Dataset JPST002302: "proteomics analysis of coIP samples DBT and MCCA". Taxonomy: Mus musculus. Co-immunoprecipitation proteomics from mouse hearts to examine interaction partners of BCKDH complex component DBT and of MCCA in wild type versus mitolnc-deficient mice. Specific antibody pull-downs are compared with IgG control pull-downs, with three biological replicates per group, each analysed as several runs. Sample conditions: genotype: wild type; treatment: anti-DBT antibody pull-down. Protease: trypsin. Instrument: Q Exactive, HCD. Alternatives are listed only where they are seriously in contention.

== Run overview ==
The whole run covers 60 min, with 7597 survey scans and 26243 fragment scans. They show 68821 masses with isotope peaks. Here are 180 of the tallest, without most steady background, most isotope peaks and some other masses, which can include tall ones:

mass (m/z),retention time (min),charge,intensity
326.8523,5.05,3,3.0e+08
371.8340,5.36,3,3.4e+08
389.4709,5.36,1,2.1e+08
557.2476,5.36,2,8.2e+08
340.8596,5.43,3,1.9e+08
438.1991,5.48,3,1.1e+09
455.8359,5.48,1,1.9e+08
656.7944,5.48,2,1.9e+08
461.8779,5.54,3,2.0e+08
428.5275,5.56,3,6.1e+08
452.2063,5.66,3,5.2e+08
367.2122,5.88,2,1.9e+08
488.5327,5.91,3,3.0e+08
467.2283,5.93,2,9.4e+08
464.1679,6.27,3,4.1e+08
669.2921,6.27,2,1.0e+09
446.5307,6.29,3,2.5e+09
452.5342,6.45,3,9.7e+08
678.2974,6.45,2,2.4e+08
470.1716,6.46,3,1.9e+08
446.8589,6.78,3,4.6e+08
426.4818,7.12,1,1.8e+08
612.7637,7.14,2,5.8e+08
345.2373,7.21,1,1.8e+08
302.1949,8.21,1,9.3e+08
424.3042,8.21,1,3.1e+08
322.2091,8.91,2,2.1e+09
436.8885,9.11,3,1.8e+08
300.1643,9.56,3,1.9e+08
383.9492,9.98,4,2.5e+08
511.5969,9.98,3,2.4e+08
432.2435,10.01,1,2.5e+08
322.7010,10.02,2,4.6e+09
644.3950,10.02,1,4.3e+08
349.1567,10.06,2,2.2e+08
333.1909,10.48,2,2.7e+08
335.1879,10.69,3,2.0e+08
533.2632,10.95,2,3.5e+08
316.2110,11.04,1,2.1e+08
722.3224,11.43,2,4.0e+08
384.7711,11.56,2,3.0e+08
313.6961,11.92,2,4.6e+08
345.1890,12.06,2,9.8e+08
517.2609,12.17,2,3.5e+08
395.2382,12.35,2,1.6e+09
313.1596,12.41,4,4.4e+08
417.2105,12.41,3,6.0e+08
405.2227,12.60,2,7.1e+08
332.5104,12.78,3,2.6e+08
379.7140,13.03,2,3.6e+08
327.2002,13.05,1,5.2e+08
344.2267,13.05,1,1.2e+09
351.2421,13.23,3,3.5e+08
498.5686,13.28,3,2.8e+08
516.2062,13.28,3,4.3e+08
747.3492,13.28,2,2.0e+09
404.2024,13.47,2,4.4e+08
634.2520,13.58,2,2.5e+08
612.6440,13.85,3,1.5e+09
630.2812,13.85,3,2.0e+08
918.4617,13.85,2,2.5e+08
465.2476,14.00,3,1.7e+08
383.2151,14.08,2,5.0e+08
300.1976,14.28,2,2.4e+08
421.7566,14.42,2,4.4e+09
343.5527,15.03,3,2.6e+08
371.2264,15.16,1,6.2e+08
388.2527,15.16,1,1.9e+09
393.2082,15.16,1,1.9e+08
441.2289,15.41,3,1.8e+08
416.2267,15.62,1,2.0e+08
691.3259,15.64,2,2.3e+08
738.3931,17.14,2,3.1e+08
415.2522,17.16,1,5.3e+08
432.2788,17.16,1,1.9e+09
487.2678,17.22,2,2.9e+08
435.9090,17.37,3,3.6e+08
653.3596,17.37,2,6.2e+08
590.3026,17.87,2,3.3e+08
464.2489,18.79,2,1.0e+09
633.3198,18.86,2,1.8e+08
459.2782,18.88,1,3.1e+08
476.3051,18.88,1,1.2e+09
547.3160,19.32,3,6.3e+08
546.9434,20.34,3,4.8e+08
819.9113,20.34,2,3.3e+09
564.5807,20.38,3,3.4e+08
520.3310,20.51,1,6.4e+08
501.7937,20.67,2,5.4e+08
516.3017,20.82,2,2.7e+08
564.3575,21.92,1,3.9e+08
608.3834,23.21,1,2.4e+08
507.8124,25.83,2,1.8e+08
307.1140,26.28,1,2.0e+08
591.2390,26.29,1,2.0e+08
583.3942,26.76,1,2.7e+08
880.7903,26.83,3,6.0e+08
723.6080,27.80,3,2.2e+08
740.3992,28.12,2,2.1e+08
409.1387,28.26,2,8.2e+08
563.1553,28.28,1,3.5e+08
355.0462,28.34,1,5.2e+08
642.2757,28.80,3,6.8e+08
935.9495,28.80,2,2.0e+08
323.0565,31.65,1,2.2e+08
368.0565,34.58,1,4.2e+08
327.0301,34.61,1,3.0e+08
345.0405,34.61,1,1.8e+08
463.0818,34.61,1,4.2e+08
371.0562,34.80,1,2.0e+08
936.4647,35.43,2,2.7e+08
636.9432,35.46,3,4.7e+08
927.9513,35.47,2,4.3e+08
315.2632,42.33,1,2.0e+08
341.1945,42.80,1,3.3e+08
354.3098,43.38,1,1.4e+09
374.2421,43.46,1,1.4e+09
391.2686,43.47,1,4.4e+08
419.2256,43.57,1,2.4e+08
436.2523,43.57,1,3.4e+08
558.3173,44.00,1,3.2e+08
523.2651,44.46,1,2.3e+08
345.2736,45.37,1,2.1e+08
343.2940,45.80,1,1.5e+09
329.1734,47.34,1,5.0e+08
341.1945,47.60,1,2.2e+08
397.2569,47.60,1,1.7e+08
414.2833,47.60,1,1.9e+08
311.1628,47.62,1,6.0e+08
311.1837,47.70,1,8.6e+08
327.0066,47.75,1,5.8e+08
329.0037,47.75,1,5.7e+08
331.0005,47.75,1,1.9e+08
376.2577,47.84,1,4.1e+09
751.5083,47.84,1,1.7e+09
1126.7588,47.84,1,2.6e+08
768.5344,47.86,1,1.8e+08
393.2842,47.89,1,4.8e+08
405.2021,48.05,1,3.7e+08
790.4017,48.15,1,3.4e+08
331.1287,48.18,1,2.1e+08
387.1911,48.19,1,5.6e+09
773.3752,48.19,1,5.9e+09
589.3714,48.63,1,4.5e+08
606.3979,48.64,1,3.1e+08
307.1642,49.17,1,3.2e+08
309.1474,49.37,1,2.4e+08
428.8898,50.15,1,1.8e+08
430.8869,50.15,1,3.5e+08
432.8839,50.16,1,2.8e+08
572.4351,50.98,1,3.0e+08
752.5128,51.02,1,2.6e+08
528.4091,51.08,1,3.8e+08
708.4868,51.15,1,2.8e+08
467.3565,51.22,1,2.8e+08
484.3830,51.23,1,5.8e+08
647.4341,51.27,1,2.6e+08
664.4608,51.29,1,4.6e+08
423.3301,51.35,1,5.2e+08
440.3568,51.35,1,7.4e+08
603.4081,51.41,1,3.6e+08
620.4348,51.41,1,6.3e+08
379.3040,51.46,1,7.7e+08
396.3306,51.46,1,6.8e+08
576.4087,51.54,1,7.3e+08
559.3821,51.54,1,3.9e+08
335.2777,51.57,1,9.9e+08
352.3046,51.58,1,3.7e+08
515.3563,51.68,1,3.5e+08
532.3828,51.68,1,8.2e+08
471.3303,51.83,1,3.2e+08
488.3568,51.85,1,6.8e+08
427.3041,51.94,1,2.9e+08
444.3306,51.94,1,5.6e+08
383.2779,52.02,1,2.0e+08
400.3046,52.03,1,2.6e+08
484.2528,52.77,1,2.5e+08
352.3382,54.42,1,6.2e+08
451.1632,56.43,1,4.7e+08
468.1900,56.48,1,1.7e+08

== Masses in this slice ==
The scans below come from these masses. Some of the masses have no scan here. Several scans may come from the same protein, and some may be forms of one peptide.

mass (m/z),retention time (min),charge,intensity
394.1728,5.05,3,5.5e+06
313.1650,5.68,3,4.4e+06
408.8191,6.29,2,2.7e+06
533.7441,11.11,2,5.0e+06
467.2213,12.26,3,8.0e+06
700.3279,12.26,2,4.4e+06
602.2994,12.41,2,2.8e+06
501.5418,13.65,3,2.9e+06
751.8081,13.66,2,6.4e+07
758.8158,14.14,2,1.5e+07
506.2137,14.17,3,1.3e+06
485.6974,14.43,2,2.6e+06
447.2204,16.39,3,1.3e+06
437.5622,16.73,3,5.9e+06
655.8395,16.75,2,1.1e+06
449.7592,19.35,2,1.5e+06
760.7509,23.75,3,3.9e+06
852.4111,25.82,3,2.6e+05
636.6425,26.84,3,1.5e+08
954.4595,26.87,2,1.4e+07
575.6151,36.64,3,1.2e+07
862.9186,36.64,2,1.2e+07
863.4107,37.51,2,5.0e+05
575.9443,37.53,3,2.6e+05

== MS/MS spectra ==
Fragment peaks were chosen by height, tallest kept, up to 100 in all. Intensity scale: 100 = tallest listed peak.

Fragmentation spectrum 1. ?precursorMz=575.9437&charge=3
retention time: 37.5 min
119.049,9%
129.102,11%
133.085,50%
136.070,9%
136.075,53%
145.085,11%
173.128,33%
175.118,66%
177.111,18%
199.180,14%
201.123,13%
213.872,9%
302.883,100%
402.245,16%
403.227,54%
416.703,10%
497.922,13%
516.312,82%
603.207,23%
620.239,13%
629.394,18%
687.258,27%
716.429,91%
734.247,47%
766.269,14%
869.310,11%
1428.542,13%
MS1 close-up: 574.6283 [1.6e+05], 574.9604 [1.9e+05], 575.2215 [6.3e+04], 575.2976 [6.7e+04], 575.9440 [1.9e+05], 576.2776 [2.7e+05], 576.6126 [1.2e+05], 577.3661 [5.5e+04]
What each peak is:
immonium Y 136.075
int. LS-CO 173.128
y1 175.118
int. LS 201.123
y3 403.227
y4 516.312
int. PC(cam)TED 603.207
y5 629.394
y6 716.429
b6 734.247
int. PC(cam)TEDY 766.269
Top candidate: MPC(cam)TEDYLSLILN(deam)R
Conf.: highly likely

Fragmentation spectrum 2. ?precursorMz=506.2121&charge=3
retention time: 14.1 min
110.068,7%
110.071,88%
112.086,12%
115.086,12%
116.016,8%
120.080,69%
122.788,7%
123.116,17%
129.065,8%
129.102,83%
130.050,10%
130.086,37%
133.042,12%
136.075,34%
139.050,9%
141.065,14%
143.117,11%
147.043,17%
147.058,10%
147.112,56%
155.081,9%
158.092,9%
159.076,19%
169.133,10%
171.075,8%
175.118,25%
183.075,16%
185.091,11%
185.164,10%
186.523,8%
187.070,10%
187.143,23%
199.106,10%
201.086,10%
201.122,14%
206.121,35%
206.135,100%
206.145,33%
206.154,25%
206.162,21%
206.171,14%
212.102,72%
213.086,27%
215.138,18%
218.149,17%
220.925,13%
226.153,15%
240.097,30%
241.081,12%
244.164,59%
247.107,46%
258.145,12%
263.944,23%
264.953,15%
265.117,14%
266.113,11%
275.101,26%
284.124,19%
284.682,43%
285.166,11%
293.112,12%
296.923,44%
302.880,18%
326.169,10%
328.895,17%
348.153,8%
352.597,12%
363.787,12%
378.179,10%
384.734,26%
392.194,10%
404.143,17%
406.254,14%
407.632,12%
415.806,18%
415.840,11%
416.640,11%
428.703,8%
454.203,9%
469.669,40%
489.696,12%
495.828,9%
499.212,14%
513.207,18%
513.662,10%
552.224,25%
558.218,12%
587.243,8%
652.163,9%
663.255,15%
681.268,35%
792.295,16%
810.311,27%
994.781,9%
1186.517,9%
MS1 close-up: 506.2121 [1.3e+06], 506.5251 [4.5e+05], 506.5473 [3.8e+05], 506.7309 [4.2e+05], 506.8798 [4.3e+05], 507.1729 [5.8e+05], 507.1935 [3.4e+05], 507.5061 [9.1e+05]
What each peak is:
y1-H2O 129.102
y1-NH3 130.086
immonium C(cam) 133.042
immonium Y 136.075
y1 147.112
y2-NH3 201.122
y2 218.149
a2 265.117
b2-H2O 275.101
b2 293.112
y3 378.179
b3-H2O 404.143
y4 552.224
y5-H2O 663.255
y5 681.268
y6-H2O 792.295
y6 810.311
Top candidate: EYEATLEEC(pam)C(cam)AK
Conf.: highly likely

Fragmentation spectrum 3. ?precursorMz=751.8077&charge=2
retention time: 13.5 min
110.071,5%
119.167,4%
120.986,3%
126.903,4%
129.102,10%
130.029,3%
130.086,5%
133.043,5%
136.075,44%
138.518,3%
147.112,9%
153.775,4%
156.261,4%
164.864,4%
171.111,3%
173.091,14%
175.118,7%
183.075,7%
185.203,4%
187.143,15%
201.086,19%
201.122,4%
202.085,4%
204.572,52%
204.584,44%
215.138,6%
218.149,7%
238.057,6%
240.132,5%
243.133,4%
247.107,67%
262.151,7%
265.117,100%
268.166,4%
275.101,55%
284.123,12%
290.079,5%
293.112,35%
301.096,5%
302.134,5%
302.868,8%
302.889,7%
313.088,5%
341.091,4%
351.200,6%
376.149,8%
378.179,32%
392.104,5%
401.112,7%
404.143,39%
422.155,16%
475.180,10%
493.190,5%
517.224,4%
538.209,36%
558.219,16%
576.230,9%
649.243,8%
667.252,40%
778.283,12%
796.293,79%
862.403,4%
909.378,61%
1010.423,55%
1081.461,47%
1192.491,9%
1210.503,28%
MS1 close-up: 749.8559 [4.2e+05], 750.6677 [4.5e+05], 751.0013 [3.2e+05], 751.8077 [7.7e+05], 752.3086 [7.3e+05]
Against scan 2, the neutral mass is about 14.01 Da lighter. Recurring here: scan 2's b2, y1, y2 and y3. Moved by the same mass: scan 2's y4 to 538.209, y5 to 667.252, y6 to 796.293.
What each peak is:
y1-H2O 129.102
y1-NH3 130.086
immonium C(cam) 133.043
immonium Y 136.075
y1 147.112
int. AT 173.091
int. EA-H2O 183.075
int. TL-CO 187.143
int. EA 201.086
y2-NH3 201.122
int. TL 215.138
y2 218.149
int. LE 243.133
a2 265.117
b2-H2O 275.101
int. EAT-H2O 284.123
int. EC(cam) 290.079
b2 293.112
int. EAT 302.134
y3 378.179
int. C(cam)C(cam)A 392.104
b3-H2O 404.143
b3 422.155
b4-H2O 475.180
b4 493.190
y4 538.209
b5-H2O 576.230
y5-H2O 649.243
y5 667.252
y6-H2O 778.283
y6 796.293
y7 909.378
y8 1010.423
y9 1081.461
y10-H2O 1192.491
y10 1210.503
Top candidate: EYEATLEEC(cam)C(cam)AK
Conf.: almost certain

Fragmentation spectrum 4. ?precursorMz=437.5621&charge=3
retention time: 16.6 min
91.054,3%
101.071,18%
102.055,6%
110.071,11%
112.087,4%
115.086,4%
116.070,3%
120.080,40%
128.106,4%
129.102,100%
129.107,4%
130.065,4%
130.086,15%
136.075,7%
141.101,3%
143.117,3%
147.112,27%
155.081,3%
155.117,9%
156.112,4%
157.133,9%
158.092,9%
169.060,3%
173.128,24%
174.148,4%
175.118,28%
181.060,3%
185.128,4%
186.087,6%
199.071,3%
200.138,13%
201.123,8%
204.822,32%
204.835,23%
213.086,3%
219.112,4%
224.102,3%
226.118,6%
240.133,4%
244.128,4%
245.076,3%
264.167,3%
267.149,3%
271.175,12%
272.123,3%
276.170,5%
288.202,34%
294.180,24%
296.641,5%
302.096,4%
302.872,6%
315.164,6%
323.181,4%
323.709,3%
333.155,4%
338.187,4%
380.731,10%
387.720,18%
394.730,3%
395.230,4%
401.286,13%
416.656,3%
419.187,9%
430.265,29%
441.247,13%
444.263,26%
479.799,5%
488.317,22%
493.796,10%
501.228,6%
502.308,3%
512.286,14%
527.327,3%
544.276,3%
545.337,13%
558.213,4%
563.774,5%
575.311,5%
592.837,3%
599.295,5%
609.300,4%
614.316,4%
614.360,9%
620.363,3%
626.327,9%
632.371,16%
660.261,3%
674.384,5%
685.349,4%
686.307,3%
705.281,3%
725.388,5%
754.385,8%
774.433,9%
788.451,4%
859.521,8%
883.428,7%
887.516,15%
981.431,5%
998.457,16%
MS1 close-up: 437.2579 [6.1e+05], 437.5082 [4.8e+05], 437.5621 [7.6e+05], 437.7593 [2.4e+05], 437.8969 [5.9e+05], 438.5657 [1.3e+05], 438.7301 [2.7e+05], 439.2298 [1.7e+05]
What each peak is:
immonium E 102.055
immonium F 120.080
y1-H2O 129.102
y1-NH3 130.086
y1 147.112
a2 157.133
b2 185.128
y2-H2O 276.170
y2 294.180
int. DEG 302.096
int. AKD 315.164
int. NAF 333.155
y3 441.247
y4 512.286
y10++ 563.774
y11++ 599.295
y5-NH3 609.300
b6 614.316
y5 626.327
b7 685.349
y7 754.385
y8 883.428
y9-NH3 981.431
y9 998.457
Top candidate: IAKDEGANAFFK
Conf.: almost certain
Looks chimeric with: VGGHLRPGIVQSGSIIR/4 at m/z 437.26, with y1 175.118, y2 288.202, y3 401.286, y4 488.317, y5 545.337, b6 620.363, y6 632.371, b8 774.433, b9 887.516

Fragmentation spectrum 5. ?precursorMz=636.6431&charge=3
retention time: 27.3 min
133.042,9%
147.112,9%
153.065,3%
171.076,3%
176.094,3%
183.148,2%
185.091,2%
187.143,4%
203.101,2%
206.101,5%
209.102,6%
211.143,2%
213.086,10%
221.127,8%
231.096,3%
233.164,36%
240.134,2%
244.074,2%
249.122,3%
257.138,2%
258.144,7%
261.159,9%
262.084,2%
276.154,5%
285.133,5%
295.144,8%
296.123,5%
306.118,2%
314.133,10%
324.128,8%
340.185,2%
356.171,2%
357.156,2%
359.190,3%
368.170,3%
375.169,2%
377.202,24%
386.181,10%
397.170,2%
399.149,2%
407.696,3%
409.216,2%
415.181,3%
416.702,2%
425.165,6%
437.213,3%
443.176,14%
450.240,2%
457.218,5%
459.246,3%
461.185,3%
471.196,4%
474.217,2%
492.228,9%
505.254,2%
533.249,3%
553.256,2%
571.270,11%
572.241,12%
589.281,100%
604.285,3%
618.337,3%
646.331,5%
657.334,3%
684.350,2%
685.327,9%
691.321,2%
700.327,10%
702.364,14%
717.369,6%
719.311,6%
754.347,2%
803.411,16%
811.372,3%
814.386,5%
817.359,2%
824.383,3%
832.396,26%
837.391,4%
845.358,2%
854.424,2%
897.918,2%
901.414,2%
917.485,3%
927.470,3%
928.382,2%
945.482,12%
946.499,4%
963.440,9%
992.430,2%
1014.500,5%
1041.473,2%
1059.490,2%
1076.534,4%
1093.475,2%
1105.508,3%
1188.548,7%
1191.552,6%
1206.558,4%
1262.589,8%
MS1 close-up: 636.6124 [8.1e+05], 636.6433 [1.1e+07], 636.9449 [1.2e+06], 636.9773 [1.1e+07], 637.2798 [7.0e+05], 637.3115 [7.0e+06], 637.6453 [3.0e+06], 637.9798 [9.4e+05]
What each peak is:
immonium C(cam) 133.042
y1 147.112
int. LP-CO 183.148
int. PD-CO 185.091
int. TE-CO 203.101
int. HA 209.102
int. LP 211.143
int. PD 213.086
int. FT-CO 221.127
int. TE 231.096
a2 233.164
int. C(cam)T-H2O 244.074
int. FT 249.122
int. FH-CO 257.138
y2-H2O 258.144
b2 261.159
int. C(cam)T 262.084
y2 276.154
int. FH 285.133
y5++ 295.144
int. PDT-H2O 296.123
int. PDT 314.133
int. HAD 324.128
int. FHA 356.171
int. IC(cam)T-H2O 357.156
b6++ 359.190
int. TFH-H2O 368.170
int. IC(cam)T 375.169
y3 377.202
int. TFH 386.181
b7-H2O++ 407.696
b7++ 416.702
int. HADI 437.213
int. PDTE 443.176
int. TFHA 457.218
int. FHAD 471.196
y4-H2O 474.217
y4 492.228
int. FTFH 533.249
b9++ 553.256
y5-H2O 571.270
y5 589.281
a5 618.337
b5 646.331
y6-H2O 684.350
y12-H2O++ 691.321
y12++ 700.327
y6 702.364
b6 717.369
y7 803.411
b7-H2O 814.386
y14++ 824.383
b7 832.396
y15++ 897.918
a8 917.485
b8-H2O 927.470
b8 945.482
y8 963.440
y9-NH3 1059.490
y9 1076.534
b9 1105.508
b10-H2O 1188.548
y10 1191.552
b10 1206.558
y11 1262.589
Top candidate: LFTFHADIC(cam)TLPDTEK
Conf.: almost certain

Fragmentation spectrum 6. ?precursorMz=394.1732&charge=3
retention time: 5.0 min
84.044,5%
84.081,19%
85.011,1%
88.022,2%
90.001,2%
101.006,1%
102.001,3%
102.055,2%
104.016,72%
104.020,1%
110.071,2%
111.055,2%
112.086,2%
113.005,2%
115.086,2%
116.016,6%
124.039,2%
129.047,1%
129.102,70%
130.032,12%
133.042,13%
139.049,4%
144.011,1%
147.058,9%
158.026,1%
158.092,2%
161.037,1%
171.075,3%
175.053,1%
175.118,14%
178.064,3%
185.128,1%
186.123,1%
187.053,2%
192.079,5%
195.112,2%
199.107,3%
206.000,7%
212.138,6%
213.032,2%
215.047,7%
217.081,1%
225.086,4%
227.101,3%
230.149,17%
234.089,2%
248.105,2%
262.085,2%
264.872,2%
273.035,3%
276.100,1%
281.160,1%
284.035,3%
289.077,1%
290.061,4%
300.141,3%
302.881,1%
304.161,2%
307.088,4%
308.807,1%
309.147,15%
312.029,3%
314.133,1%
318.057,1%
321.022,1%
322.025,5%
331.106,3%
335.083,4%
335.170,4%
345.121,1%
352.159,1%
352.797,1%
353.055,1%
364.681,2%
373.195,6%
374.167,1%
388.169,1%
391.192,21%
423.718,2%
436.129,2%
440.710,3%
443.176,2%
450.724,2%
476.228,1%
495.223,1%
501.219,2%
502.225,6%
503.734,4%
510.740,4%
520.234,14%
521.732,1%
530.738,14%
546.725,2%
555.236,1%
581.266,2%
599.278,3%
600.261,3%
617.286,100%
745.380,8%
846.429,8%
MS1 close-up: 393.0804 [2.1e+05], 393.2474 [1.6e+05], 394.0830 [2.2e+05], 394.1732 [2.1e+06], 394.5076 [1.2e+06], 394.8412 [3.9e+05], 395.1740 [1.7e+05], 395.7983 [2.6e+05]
What each peak is:
immonium E-H2O 84.044
immonium K-NH3 84.081
immonium E 102.055
immonium R-NH3 112.086
immonium C(cam) 133.042
a1 147.058
y1-NH3 158.092
y1 175.118
y5-H2O++ 300.141
y2 304.161
a2 307.088
y5++ 309.147
int. PES 314.133
b2 335.083
y6-NH3++ 364.681
y6++ 373.195
y3-NH3 374.167
precursor-H2O+++ 388.169
y3 391.192
y7++ 423.718
b3 436.129
int. PESE 443.176
y8-NH3++ 495.223
y4-H2O 502.225
y8++ 503.734
y4 520.234
y5-H2O 599.278
y5-NH3 600.261
y5 617.286
y6 745.380
y7 846.429
Top candidate: C(pam)C(cam)TKPESER
Conf.: highly likely

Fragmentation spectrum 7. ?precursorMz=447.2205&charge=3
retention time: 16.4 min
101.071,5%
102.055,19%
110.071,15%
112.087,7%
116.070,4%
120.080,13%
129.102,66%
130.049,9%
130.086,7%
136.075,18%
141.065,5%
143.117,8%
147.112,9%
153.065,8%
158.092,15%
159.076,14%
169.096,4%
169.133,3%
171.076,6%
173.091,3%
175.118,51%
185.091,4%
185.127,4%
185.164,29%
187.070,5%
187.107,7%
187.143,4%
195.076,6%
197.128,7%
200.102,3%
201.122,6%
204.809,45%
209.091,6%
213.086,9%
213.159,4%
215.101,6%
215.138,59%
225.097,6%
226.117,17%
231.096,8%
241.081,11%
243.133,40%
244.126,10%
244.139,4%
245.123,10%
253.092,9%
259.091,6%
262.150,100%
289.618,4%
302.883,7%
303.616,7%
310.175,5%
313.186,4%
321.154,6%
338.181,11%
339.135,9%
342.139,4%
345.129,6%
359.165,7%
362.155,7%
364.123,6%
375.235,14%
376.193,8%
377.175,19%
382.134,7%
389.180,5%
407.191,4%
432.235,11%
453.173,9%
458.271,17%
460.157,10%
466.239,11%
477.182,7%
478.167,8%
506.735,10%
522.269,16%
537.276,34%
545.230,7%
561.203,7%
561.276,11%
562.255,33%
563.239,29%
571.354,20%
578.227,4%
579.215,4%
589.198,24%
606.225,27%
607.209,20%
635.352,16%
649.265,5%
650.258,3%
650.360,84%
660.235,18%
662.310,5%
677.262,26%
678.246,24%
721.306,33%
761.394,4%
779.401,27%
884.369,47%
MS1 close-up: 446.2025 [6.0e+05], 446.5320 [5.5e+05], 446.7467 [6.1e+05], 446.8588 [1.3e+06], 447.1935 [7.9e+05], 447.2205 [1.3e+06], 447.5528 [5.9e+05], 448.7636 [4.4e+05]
What each peak is:
immonium E 102.055
immonium R-NH3 112.087
immonium Y 136.075
y1-NH3 158.092
y1 175.118
a2 185.164
b2 213.159
b5++ 310.175
y3 432.235
y7++ 506.735
y4 561.276
y5 721.306
y6 884.369
Top candidate: LVDKYC(cam)EAWR
Conf.: almost certain

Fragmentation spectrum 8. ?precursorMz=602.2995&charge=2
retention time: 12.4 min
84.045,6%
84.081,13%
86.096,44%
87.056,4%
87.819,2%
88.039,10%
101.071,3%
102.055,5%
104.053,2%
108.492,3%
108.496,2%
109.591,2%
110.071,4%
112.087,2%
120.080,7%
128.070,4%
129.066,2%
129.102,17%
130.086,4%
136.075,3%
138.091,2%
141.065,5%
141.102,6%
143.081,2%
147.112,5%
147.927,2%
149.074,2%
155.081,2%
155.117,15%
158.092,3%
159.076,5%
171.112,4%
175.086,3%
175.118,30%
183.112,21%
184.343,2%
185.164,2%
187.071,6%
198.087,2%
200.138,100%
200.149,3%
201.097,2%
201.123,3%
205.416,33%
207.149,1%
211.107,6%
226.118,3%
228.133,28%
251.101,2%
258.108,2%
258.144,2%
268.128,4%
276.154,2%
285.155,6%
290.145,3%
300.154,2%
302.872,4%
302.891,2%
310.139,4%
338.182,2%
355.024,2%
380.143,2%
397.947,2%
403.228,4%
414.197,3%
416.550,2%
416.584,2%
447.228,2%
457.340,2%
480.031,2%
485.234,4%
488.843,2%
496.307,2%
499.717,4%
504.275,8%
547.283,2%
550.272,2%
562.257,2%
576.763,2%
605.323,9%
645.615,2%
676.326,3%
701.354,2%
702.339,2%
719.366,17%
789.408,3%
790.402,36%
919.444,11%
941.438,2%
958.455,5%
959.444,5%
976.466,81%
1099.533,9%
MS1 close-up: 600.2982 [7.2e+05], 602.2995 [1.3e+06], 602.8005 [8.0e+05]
What each peak is:
immonium E-H2O 84.045
immonium L/I 86.096
a1 87.056
immonium D 88.039
immonium E 102.055
immonium R-NH3 112.087
y1-NH3 158.092
int. GE-CO 159.076
int. LG 171.112
y1 175.118
int. GE 187.071
a2 200.138
b2-NH3 211.107
b2 228.133
int. GEA 258.108
b3-NH3 268.128
b3 285.155
y2 290.145
int. LGE 300.154
y3 403.228
b4 414.197
b5 485.234
y4 504.275
y5 605.323
y6-H2O 701.354
y6-NH3 702.339
y6 719.366
y7 790.402
y8 919.444
y9-H2O 958.455
y9-NH3 959.444
y9 976.466
Top candidate: NLGEANTTLDR
Conf.: almost certain

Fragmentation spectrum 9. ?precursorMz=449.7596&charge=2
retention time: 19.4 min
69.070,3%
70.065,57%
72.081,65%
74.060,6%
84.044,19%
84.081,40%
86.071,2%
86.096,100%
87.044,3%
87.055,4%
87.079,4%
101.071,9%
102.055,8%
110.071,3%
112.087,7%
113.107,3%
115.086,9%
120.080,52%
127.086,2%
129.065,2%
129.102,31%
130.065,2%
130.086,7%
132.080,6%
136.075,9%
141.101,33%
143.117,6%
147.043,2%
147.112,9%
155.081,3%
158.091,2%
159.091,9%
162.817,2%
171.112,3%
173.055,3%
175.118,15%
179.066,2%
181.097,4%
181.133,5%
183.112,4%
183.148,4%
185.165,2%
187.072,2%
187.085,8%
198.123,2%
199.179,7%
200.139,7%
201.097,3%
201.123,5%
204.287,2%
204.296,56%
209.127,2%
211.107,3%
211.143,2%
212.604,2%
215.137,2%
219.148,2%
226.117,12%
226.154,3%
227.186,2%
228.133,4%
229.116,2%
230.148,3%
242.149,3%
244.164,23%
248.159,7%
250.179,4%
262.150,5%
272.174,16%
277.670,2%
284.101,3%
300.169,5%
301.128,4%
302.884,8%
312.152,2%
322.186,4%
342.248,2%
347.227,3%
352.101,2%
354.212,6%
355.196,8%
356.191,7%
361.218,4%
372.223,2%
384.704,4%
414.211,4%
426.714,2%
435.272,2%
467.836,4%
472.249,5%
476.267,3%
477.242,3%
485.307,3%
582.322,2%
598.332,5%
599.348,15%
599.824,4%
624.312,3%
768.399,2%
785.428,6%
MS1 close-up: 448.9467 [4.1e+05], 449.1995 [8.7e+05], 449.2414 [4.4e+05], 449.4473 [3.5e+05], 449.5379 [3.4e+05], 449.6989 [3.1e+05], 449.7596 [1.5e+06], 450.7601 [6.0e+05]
What each peak is:
immonium P 70.065
immonium Q-NH3 84.044
immonium K-NH3 84.081
immonium L/I 86.096
immonium N 87.055
immonium Q 101.071
y1-H2O 129.102
y1-NH3 130.086
y1 147.112
immonium W 159.091
y2-H2O 226.154
y2 244.164
a2 272.174
b2 300.169
y3-H2O 354.212
y3-NH3 355.196
int. NIQ 356.191
y3 372.223
y6-NH3++ 384.704
b3 414.211
y4 485.307
y5-NH3 582.322
y5 599.348
y6-NH3 768.399
y6 785.428
Top candidate: LWNIQPK
Conf.: almost certain

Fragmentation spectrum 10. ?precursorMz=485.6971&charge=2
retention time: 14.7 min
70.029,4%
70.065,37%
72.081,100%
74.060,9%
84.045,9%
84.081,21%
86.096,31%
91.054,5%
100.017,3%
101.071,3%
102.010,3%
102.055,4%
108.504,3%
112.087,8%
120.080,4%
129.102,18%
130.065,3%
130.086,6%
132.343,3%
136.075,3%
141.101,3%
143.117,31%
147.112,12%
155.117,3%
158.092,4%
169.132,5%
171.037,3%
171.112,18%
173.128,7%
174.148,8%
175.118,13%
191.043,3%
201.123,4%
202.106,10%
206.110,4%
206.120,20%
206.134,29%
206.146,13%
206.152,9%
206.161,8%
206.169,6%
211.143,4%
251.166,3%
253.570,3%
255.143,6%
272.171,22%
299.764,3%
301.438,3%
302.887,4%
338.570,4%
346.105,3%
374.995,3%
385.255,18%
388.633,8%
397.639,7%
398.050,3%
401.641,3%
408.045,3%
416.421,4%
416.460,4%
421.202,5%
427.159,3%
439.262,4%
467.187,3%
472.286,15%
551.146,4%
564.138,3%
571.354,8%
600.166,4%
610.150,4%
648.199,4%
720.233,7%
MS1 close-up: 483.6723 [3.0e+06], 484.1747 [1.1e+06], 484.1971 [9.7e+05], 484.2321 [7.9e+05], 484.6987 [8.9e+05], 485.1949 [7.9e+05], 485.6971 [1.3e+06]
What each peak is: no ion series assigned
Top candidate: no reliable match

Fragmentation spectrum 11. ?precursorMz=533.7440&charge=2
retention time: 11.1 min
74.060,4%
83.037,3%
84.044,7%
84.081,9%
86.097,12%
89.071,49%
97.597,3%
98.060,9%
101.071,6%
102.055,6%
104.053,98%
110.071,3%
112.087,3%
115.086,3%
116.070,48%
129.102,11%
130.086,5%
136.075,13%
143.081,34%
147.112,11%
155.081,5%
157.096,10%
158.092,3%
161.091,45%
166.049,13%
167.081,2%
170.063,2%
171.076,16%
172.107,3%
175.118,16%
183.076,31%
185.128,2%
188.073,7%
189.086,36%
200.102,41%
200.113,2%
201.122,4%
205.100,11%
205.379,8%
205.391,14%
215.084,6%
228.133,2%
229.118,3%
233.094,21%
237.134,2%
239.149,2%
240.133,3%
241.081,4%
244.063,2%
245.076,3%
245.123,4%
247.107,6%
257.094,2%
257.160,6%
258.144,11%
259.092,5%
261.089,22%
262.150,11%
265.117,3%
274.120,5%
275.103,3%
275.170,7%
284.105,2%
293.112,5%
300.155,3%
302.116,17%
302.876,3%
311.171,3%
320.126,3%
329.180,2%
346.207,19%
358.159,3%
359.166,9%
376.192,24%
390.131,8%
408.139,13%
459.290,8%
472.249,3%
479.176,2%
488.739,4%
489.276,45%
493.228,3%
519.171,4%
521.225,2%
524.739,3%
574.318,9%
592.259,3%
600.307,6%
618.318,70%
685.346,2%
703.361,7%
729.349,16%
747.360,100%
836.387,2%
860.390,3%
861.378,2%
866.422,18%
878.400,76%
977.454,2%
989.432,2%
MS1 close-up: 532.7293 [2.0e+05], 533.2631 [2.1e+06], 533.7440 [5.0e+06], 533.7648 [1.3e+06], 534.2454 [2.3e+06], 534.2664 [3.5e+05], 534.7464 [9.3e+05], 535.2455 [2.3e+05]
What each peak is:
immonium T 74.060
immonium E-H2O 84.044
immonium L/I 86.097
immonium E 102.055
immonium M 104.053
immonium R-NH3 112.087
y1-NH3 158.092
a2 161.091
b2-H2O 171.076
y1 175.118
b2 189.086
int. TM-CO 205.100
int. TM-H2O 215.084
int. LN 228.133
int. TM 233.094
int. Q(deam)E-H2O 241.081
y2-NH3 245.123
int. Q(deam)E 259.092
int. MQ(deam) 261.089
y2 262.150
b3-H2O 302.116
b3 320.126
y3-NH3 359.166
y3 376.192
int. MQ(deam)E 390.131
y4-NH3 472.249
y4 489.276
precursor-H2O++ 524.739
y5-H2O 600.307
y5 618.318
y6-H2O 729.349
y6 747.360
y7-H2O 860.390
y7-NH3 861.378
y7 878.400
Top candidate: STMQ(deam)ELNSR
Conf.: almost certain

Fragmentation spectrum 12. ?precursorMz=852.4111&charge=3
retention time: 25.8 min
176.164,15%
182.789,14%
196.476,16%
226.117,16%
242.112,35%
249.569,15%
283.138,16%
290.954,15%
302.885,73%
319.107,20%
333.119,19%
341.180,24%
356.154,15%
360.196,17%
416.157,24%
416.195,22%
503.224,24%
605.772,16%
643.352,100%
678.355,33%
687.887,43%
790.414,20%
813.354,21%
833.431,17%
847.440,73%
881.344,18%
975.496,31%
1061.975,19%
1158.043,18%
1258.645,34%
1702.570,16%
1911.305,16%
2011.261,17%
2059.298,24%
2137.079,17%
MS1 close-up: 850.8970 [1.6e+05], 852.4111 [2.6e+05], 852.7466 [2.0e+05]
What each peak is: no ion series assigned
Top candidate: unassigned

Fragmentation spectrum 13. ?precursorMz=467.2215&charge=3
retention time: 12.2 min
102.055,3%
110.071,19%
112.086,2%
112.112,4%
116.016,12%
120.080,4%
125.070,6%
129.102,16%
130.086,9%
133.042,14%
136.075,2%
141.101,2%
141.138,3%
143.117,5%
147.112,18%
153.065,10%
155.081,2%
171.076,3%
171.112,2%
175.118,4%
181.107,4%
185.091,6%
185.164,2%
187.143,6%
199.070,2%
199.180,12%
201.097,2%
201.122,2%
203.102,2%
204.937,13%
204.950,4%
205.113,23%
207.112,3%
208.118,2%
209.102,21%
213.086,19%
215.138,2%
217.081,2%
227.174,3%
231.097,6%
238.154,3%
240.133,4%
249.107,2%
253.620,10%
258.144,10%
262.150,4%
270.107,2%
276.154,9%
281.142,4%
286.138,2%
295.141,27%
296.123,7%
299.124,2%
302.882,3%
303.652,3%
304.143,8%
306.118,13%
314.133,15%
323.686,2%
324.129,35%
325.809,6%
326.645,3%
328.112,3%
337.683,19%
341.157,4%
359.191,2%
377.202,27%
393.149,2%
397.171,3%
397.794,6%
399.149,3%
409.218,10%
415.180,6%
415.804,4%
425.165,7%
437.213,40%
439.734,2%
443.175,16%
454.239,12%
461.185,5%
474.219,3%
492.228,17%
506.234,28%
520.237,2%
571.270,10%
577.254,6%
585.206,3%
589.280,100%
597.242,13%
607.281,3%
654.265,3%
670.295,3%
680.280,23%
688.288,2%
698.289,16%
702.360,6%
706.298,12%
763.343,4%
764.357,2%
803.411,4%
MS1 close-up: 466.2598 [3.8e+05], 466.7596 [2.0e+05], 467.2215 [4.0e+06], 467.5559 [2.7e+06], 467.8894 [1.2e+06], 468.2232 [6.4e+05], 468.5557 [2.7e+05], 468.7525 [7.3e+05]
Compared with scan 5, this peptide measures about 508.26 Da lighter. Recurring here: scan 5's y1, y2, y3, y4, y5, y5++, y6 and y7. Moved by the same mass, divided by the ion's charge: scan 5's b6 to 209.102 (b2 here), b7 to 324.129 (b3 here), b8 to 437.213 (b4 here), b9 to 597.242 (b5 here), b9++ to 299.124 (b5++ here).
What each peak is:
immonium E 102.055
immonium H 110.071
y1-H2O 129.102
y1-NH3 130.086
immonium C(cam) 133.042
y1 147.112
a2 181.107
int. PD-CO 185.091
int. TL-CO 187.143
int. DT-H2O 199.070
int. TE-CO 203.102
b2 209.102
int. PD 213.086
int. TL 215.138
int. DT 217.081
int. TE 231.097
y2-H2O 258.144
y2 276.154
y5-H2O++ 286.138
y5++ 295.141
int. PDT-H2O 296.123
b5++ 299.124
b3-H2O 306.118
int. PDT 314.133
b3 324.129
y3-H2O 359.191
y3 377.202
a4 409.218
b4 437.213
int. PDTE 443.175
y4-H2O 474.219
y4 492.228
y5-H2O 571.270
y5 589.280
b5 597.242
a6 670.295
b6-H2O 680.280
b6 698.289
y6 702.360
y7 803.411
Top candidate: HADIC(cam)TLPDTEK
Conf.: almost certain

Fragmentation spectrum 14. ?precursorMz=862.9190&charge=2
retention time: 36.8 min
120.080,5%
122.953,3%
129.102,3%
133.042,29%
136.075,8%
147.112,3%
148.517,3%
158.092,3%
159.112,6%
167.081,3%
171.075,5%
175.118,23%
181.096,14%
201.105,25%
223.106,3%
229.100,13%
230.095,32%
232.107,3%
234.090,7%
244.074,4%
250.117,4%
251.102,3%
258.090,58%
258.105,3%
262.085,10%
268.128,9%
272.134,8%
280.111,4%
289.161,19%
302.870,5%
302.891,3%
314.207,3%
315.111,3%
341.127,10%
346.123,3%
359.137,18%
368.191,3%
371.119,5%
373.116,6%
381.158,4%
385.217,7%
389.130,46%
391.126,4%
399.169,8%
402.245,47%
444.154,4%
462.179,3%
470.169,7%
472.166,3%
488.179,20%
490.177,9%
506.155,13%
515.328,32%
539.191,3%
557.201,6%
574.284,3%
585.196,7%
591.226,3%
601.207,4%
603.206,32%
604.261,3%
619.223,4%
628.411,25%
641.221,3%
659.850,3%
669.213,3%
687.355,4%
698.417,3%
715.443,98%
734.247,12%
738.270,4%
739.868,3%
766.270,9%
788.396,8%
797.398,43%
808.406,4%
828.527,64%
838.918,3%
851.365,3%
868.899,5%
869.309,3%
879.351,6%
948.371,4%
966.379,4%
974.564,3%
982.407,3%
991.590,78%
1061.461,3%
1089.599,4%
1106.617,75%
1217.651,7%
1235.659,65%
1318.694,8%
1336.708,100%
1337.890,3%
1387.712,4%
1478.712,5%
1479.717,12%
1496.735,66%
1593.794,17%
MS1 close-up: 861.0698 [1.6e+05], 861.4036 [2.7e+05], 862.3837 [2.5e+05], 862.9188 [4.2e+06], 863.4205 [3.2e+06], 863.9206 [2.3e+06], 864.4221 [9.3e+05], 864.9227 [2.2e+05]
Against scan 1, this peptide measures about 0.99 Da lighter. The peaks in common include scan 1's b6 and y1. Moved by the same mass: that scan's y3 to 402.245, y4 to 515.328, y5 to 628.411, y6 to 715.443.
What each peak is:
immonium C(cam) 133.042
immonium Y 136.075
y1-NH3 158.092
y1 175.118
a2 201.105
b2 229.100
int. PC(cam)-CO 230.095
int. C(cam)T-CO 234.090
int. C(cam)T-H2O 244.074
int. PC(cam) 258.090
int. C(cam)T 262.085
y2-NH3 272.134
y2 289.161
int. LSL 314.207
int. PC(cam)T-H2O 341.127
int. TED 346.123
int. PC(cam)T 359.137
b3-H2O 371.119
int. C(cam)TE-H2O 373.116
y3-NH3 385.217
b3 389.130
int. C(cam)TE 391.126
y3 402.245
a4 462.179
b4-H2O 472.166
int. PC(cam)TE 488.179
b4 490.177
int. C(cam)TED 506.155
y4 515.328
a5 591.226
b5-H2O 601.207
int. PC(cam)TED 603.206
b5 619.223
y5 628.411
y11-H2O++ 659.850
y6-NH3 698.417
y6 715.443
b6 734.247
y12-H2O++ 739.868
int. PC(cam)TEDY 766.270
y13-H2O++ 788.396
y13++ 797.398
y7 828.527
y8-NH3 974.564
y8 991.590
y9-NH3 1089.599
y9 1106.617
y10-H2O 1217.651
y10 1235.659
y11-H2O 1318.694
y11 1336.708
y12-H2O 1478.712
y12-NH3 1479.717
y12 1496.735
y13 1593.794
Top candidate: MPC(cam)TEDYLSLILNR
Conf.: almost certain

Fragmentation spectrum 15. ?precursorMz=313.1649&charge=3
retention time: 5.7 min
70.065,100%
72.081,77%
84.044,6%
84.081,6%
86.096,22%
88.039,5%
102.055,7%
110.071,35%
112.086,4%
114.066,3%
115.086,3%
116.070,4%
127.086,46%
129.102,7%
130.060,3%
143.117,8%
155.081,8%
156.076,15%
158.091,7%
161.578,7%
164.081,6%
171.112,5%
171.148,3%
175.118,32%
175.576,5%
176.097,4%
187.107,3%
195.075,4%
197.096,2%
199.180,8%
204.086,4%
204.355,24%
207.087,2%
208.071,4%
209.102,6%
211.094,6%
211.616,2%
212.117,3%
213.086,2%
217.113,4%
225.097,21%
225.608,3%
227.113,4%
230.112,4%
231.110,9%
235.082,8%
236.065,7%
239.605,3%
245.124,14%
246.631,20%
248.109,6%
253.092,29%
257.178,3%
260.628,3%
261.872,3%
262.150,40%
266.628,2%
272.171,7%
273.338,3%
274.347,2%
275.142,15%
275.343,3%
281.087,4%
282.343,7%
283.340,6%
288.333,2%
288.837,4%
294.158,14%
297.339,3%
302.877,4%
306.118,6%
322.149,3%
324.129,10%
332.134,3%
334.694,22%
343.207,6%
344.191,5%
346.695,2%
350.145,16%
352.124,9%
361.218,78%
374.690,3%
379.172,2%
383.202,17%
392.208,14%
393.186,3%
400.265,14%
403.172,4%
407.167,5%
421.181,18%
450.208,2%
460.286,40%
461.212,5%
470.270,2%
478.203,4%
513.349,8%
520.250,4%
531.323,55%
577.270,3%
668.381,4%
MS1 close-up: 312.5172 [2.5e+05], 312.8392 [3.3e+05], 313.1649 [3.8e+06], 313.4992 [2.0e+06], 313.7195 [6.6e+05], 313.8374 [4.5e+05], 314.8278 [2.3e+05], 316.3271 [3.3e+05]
What each peak is:
immonium V 72.081
immonium L/I 86.096
immonium R-NH3 112.086
b2-H2O 155.081
y1-NH3 158.091
y1 175.118
y3-H2O 343.207
y3-NH3 344.191
y3 361.218
y7-NH3++ 374.690
y7++ 383.202
b4 407.167
b5 520.250
y5 531.323
b6 577.270
Top candidate: ATSM(ox)LGSVR
Conf.: about even

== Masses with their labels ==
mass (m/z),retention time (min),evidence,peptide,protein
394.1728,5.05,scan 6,C(pam)C(cam)TKPESER,"ALB of Bos taurus, a contaminant"
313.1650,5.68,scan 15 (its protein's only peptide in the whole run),ATSM(ox)LGSVR (uncertain),"Ndufaf6, if the peptide is right (rests on one peptide)"
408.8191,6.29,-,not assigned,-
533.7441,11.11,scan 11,STMQ(deam)ELNSR,"KRT9 of Homo sapiens (or a close relative), a contaminant"
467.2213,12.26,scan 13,HADIC(cam)TLPDTEK,"ALB of Bos taurus, a contaminant"
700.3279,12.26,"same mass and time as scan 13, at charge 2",HADIC(cam)TLPDTEK,"ALB of Bos taurus, a contaminant"
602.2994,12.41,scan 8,NLGEANTTLDR,Prune2
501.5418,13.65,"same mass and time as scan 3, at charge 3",EYEATLEEC(cam)C(cam)AK,"ALB of Bos taurus, a contaminant"
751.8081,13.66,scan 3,EYEATLEEC(cam)C(cam)AK,"ALB of Bos taurus, a contaminant"
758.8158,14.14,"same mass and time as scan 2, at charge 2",EYEATLEEC(pam)C(cam)AK,"ALB of Bos taurus, a contaminant"
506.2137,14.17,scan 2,EYEATLEEC(pam)C(cam)AK,"ALB of Bos taurus, a contaminant"
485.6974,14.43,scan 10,not assigned,-
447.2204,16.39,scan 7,LVDKYC(cam)EAWR,Col15a1
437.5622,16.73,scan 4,IAKDEGANAFFK,Slc25a4
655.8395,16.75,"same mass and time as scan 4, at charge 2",IAKDEGANAFFK,Slc25a4
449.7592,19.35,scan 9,LWNIQPK,Prune2
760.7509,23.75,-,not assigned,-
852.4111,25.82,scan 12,not assigned,-
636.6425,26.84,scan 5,LFTFHADIC(cam)TLPDTEK,"ALB of Bos taurus, a contaminant"
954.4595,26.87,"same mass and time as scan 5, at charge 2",LFTFHADIC(cam)TLPDTEK,"ALB of Bos taurus, a contaminant"
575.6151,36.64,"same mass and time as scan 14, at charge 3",MPC(cam)TEDYLSLILNR,"ALB of Bos taurus, a contaminant"
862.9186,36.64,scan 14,MPC(cam)TEDYLSLILNR,"ALB of Bos taurus, a contaminant"
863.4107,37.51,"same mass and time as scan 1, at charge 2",MPC(cam)TEDYLSLILN(deam)R,"ALB of Bos taurus, a contaminant"
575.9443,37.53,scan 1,MPC(cam)TEDYLSLILN(deam)R,"ALB of Bos taurus, a contaminant"

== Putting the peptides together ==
- Scans 1, 2, 3, 5, 6, 13 and 14: 5 peptides of Albumin (ALB, P02769, Bos taurus), a common contaminant. These scans cover residues 375-386, 460-482 and 529-544 of its 607 residues.
- Scans 8 and 9: 2 peptides of Protein prune homolog 2 (Prune2, Q52KR3). These scans cover residues 1430-1440 and 1890-1896 of its 3084 residues.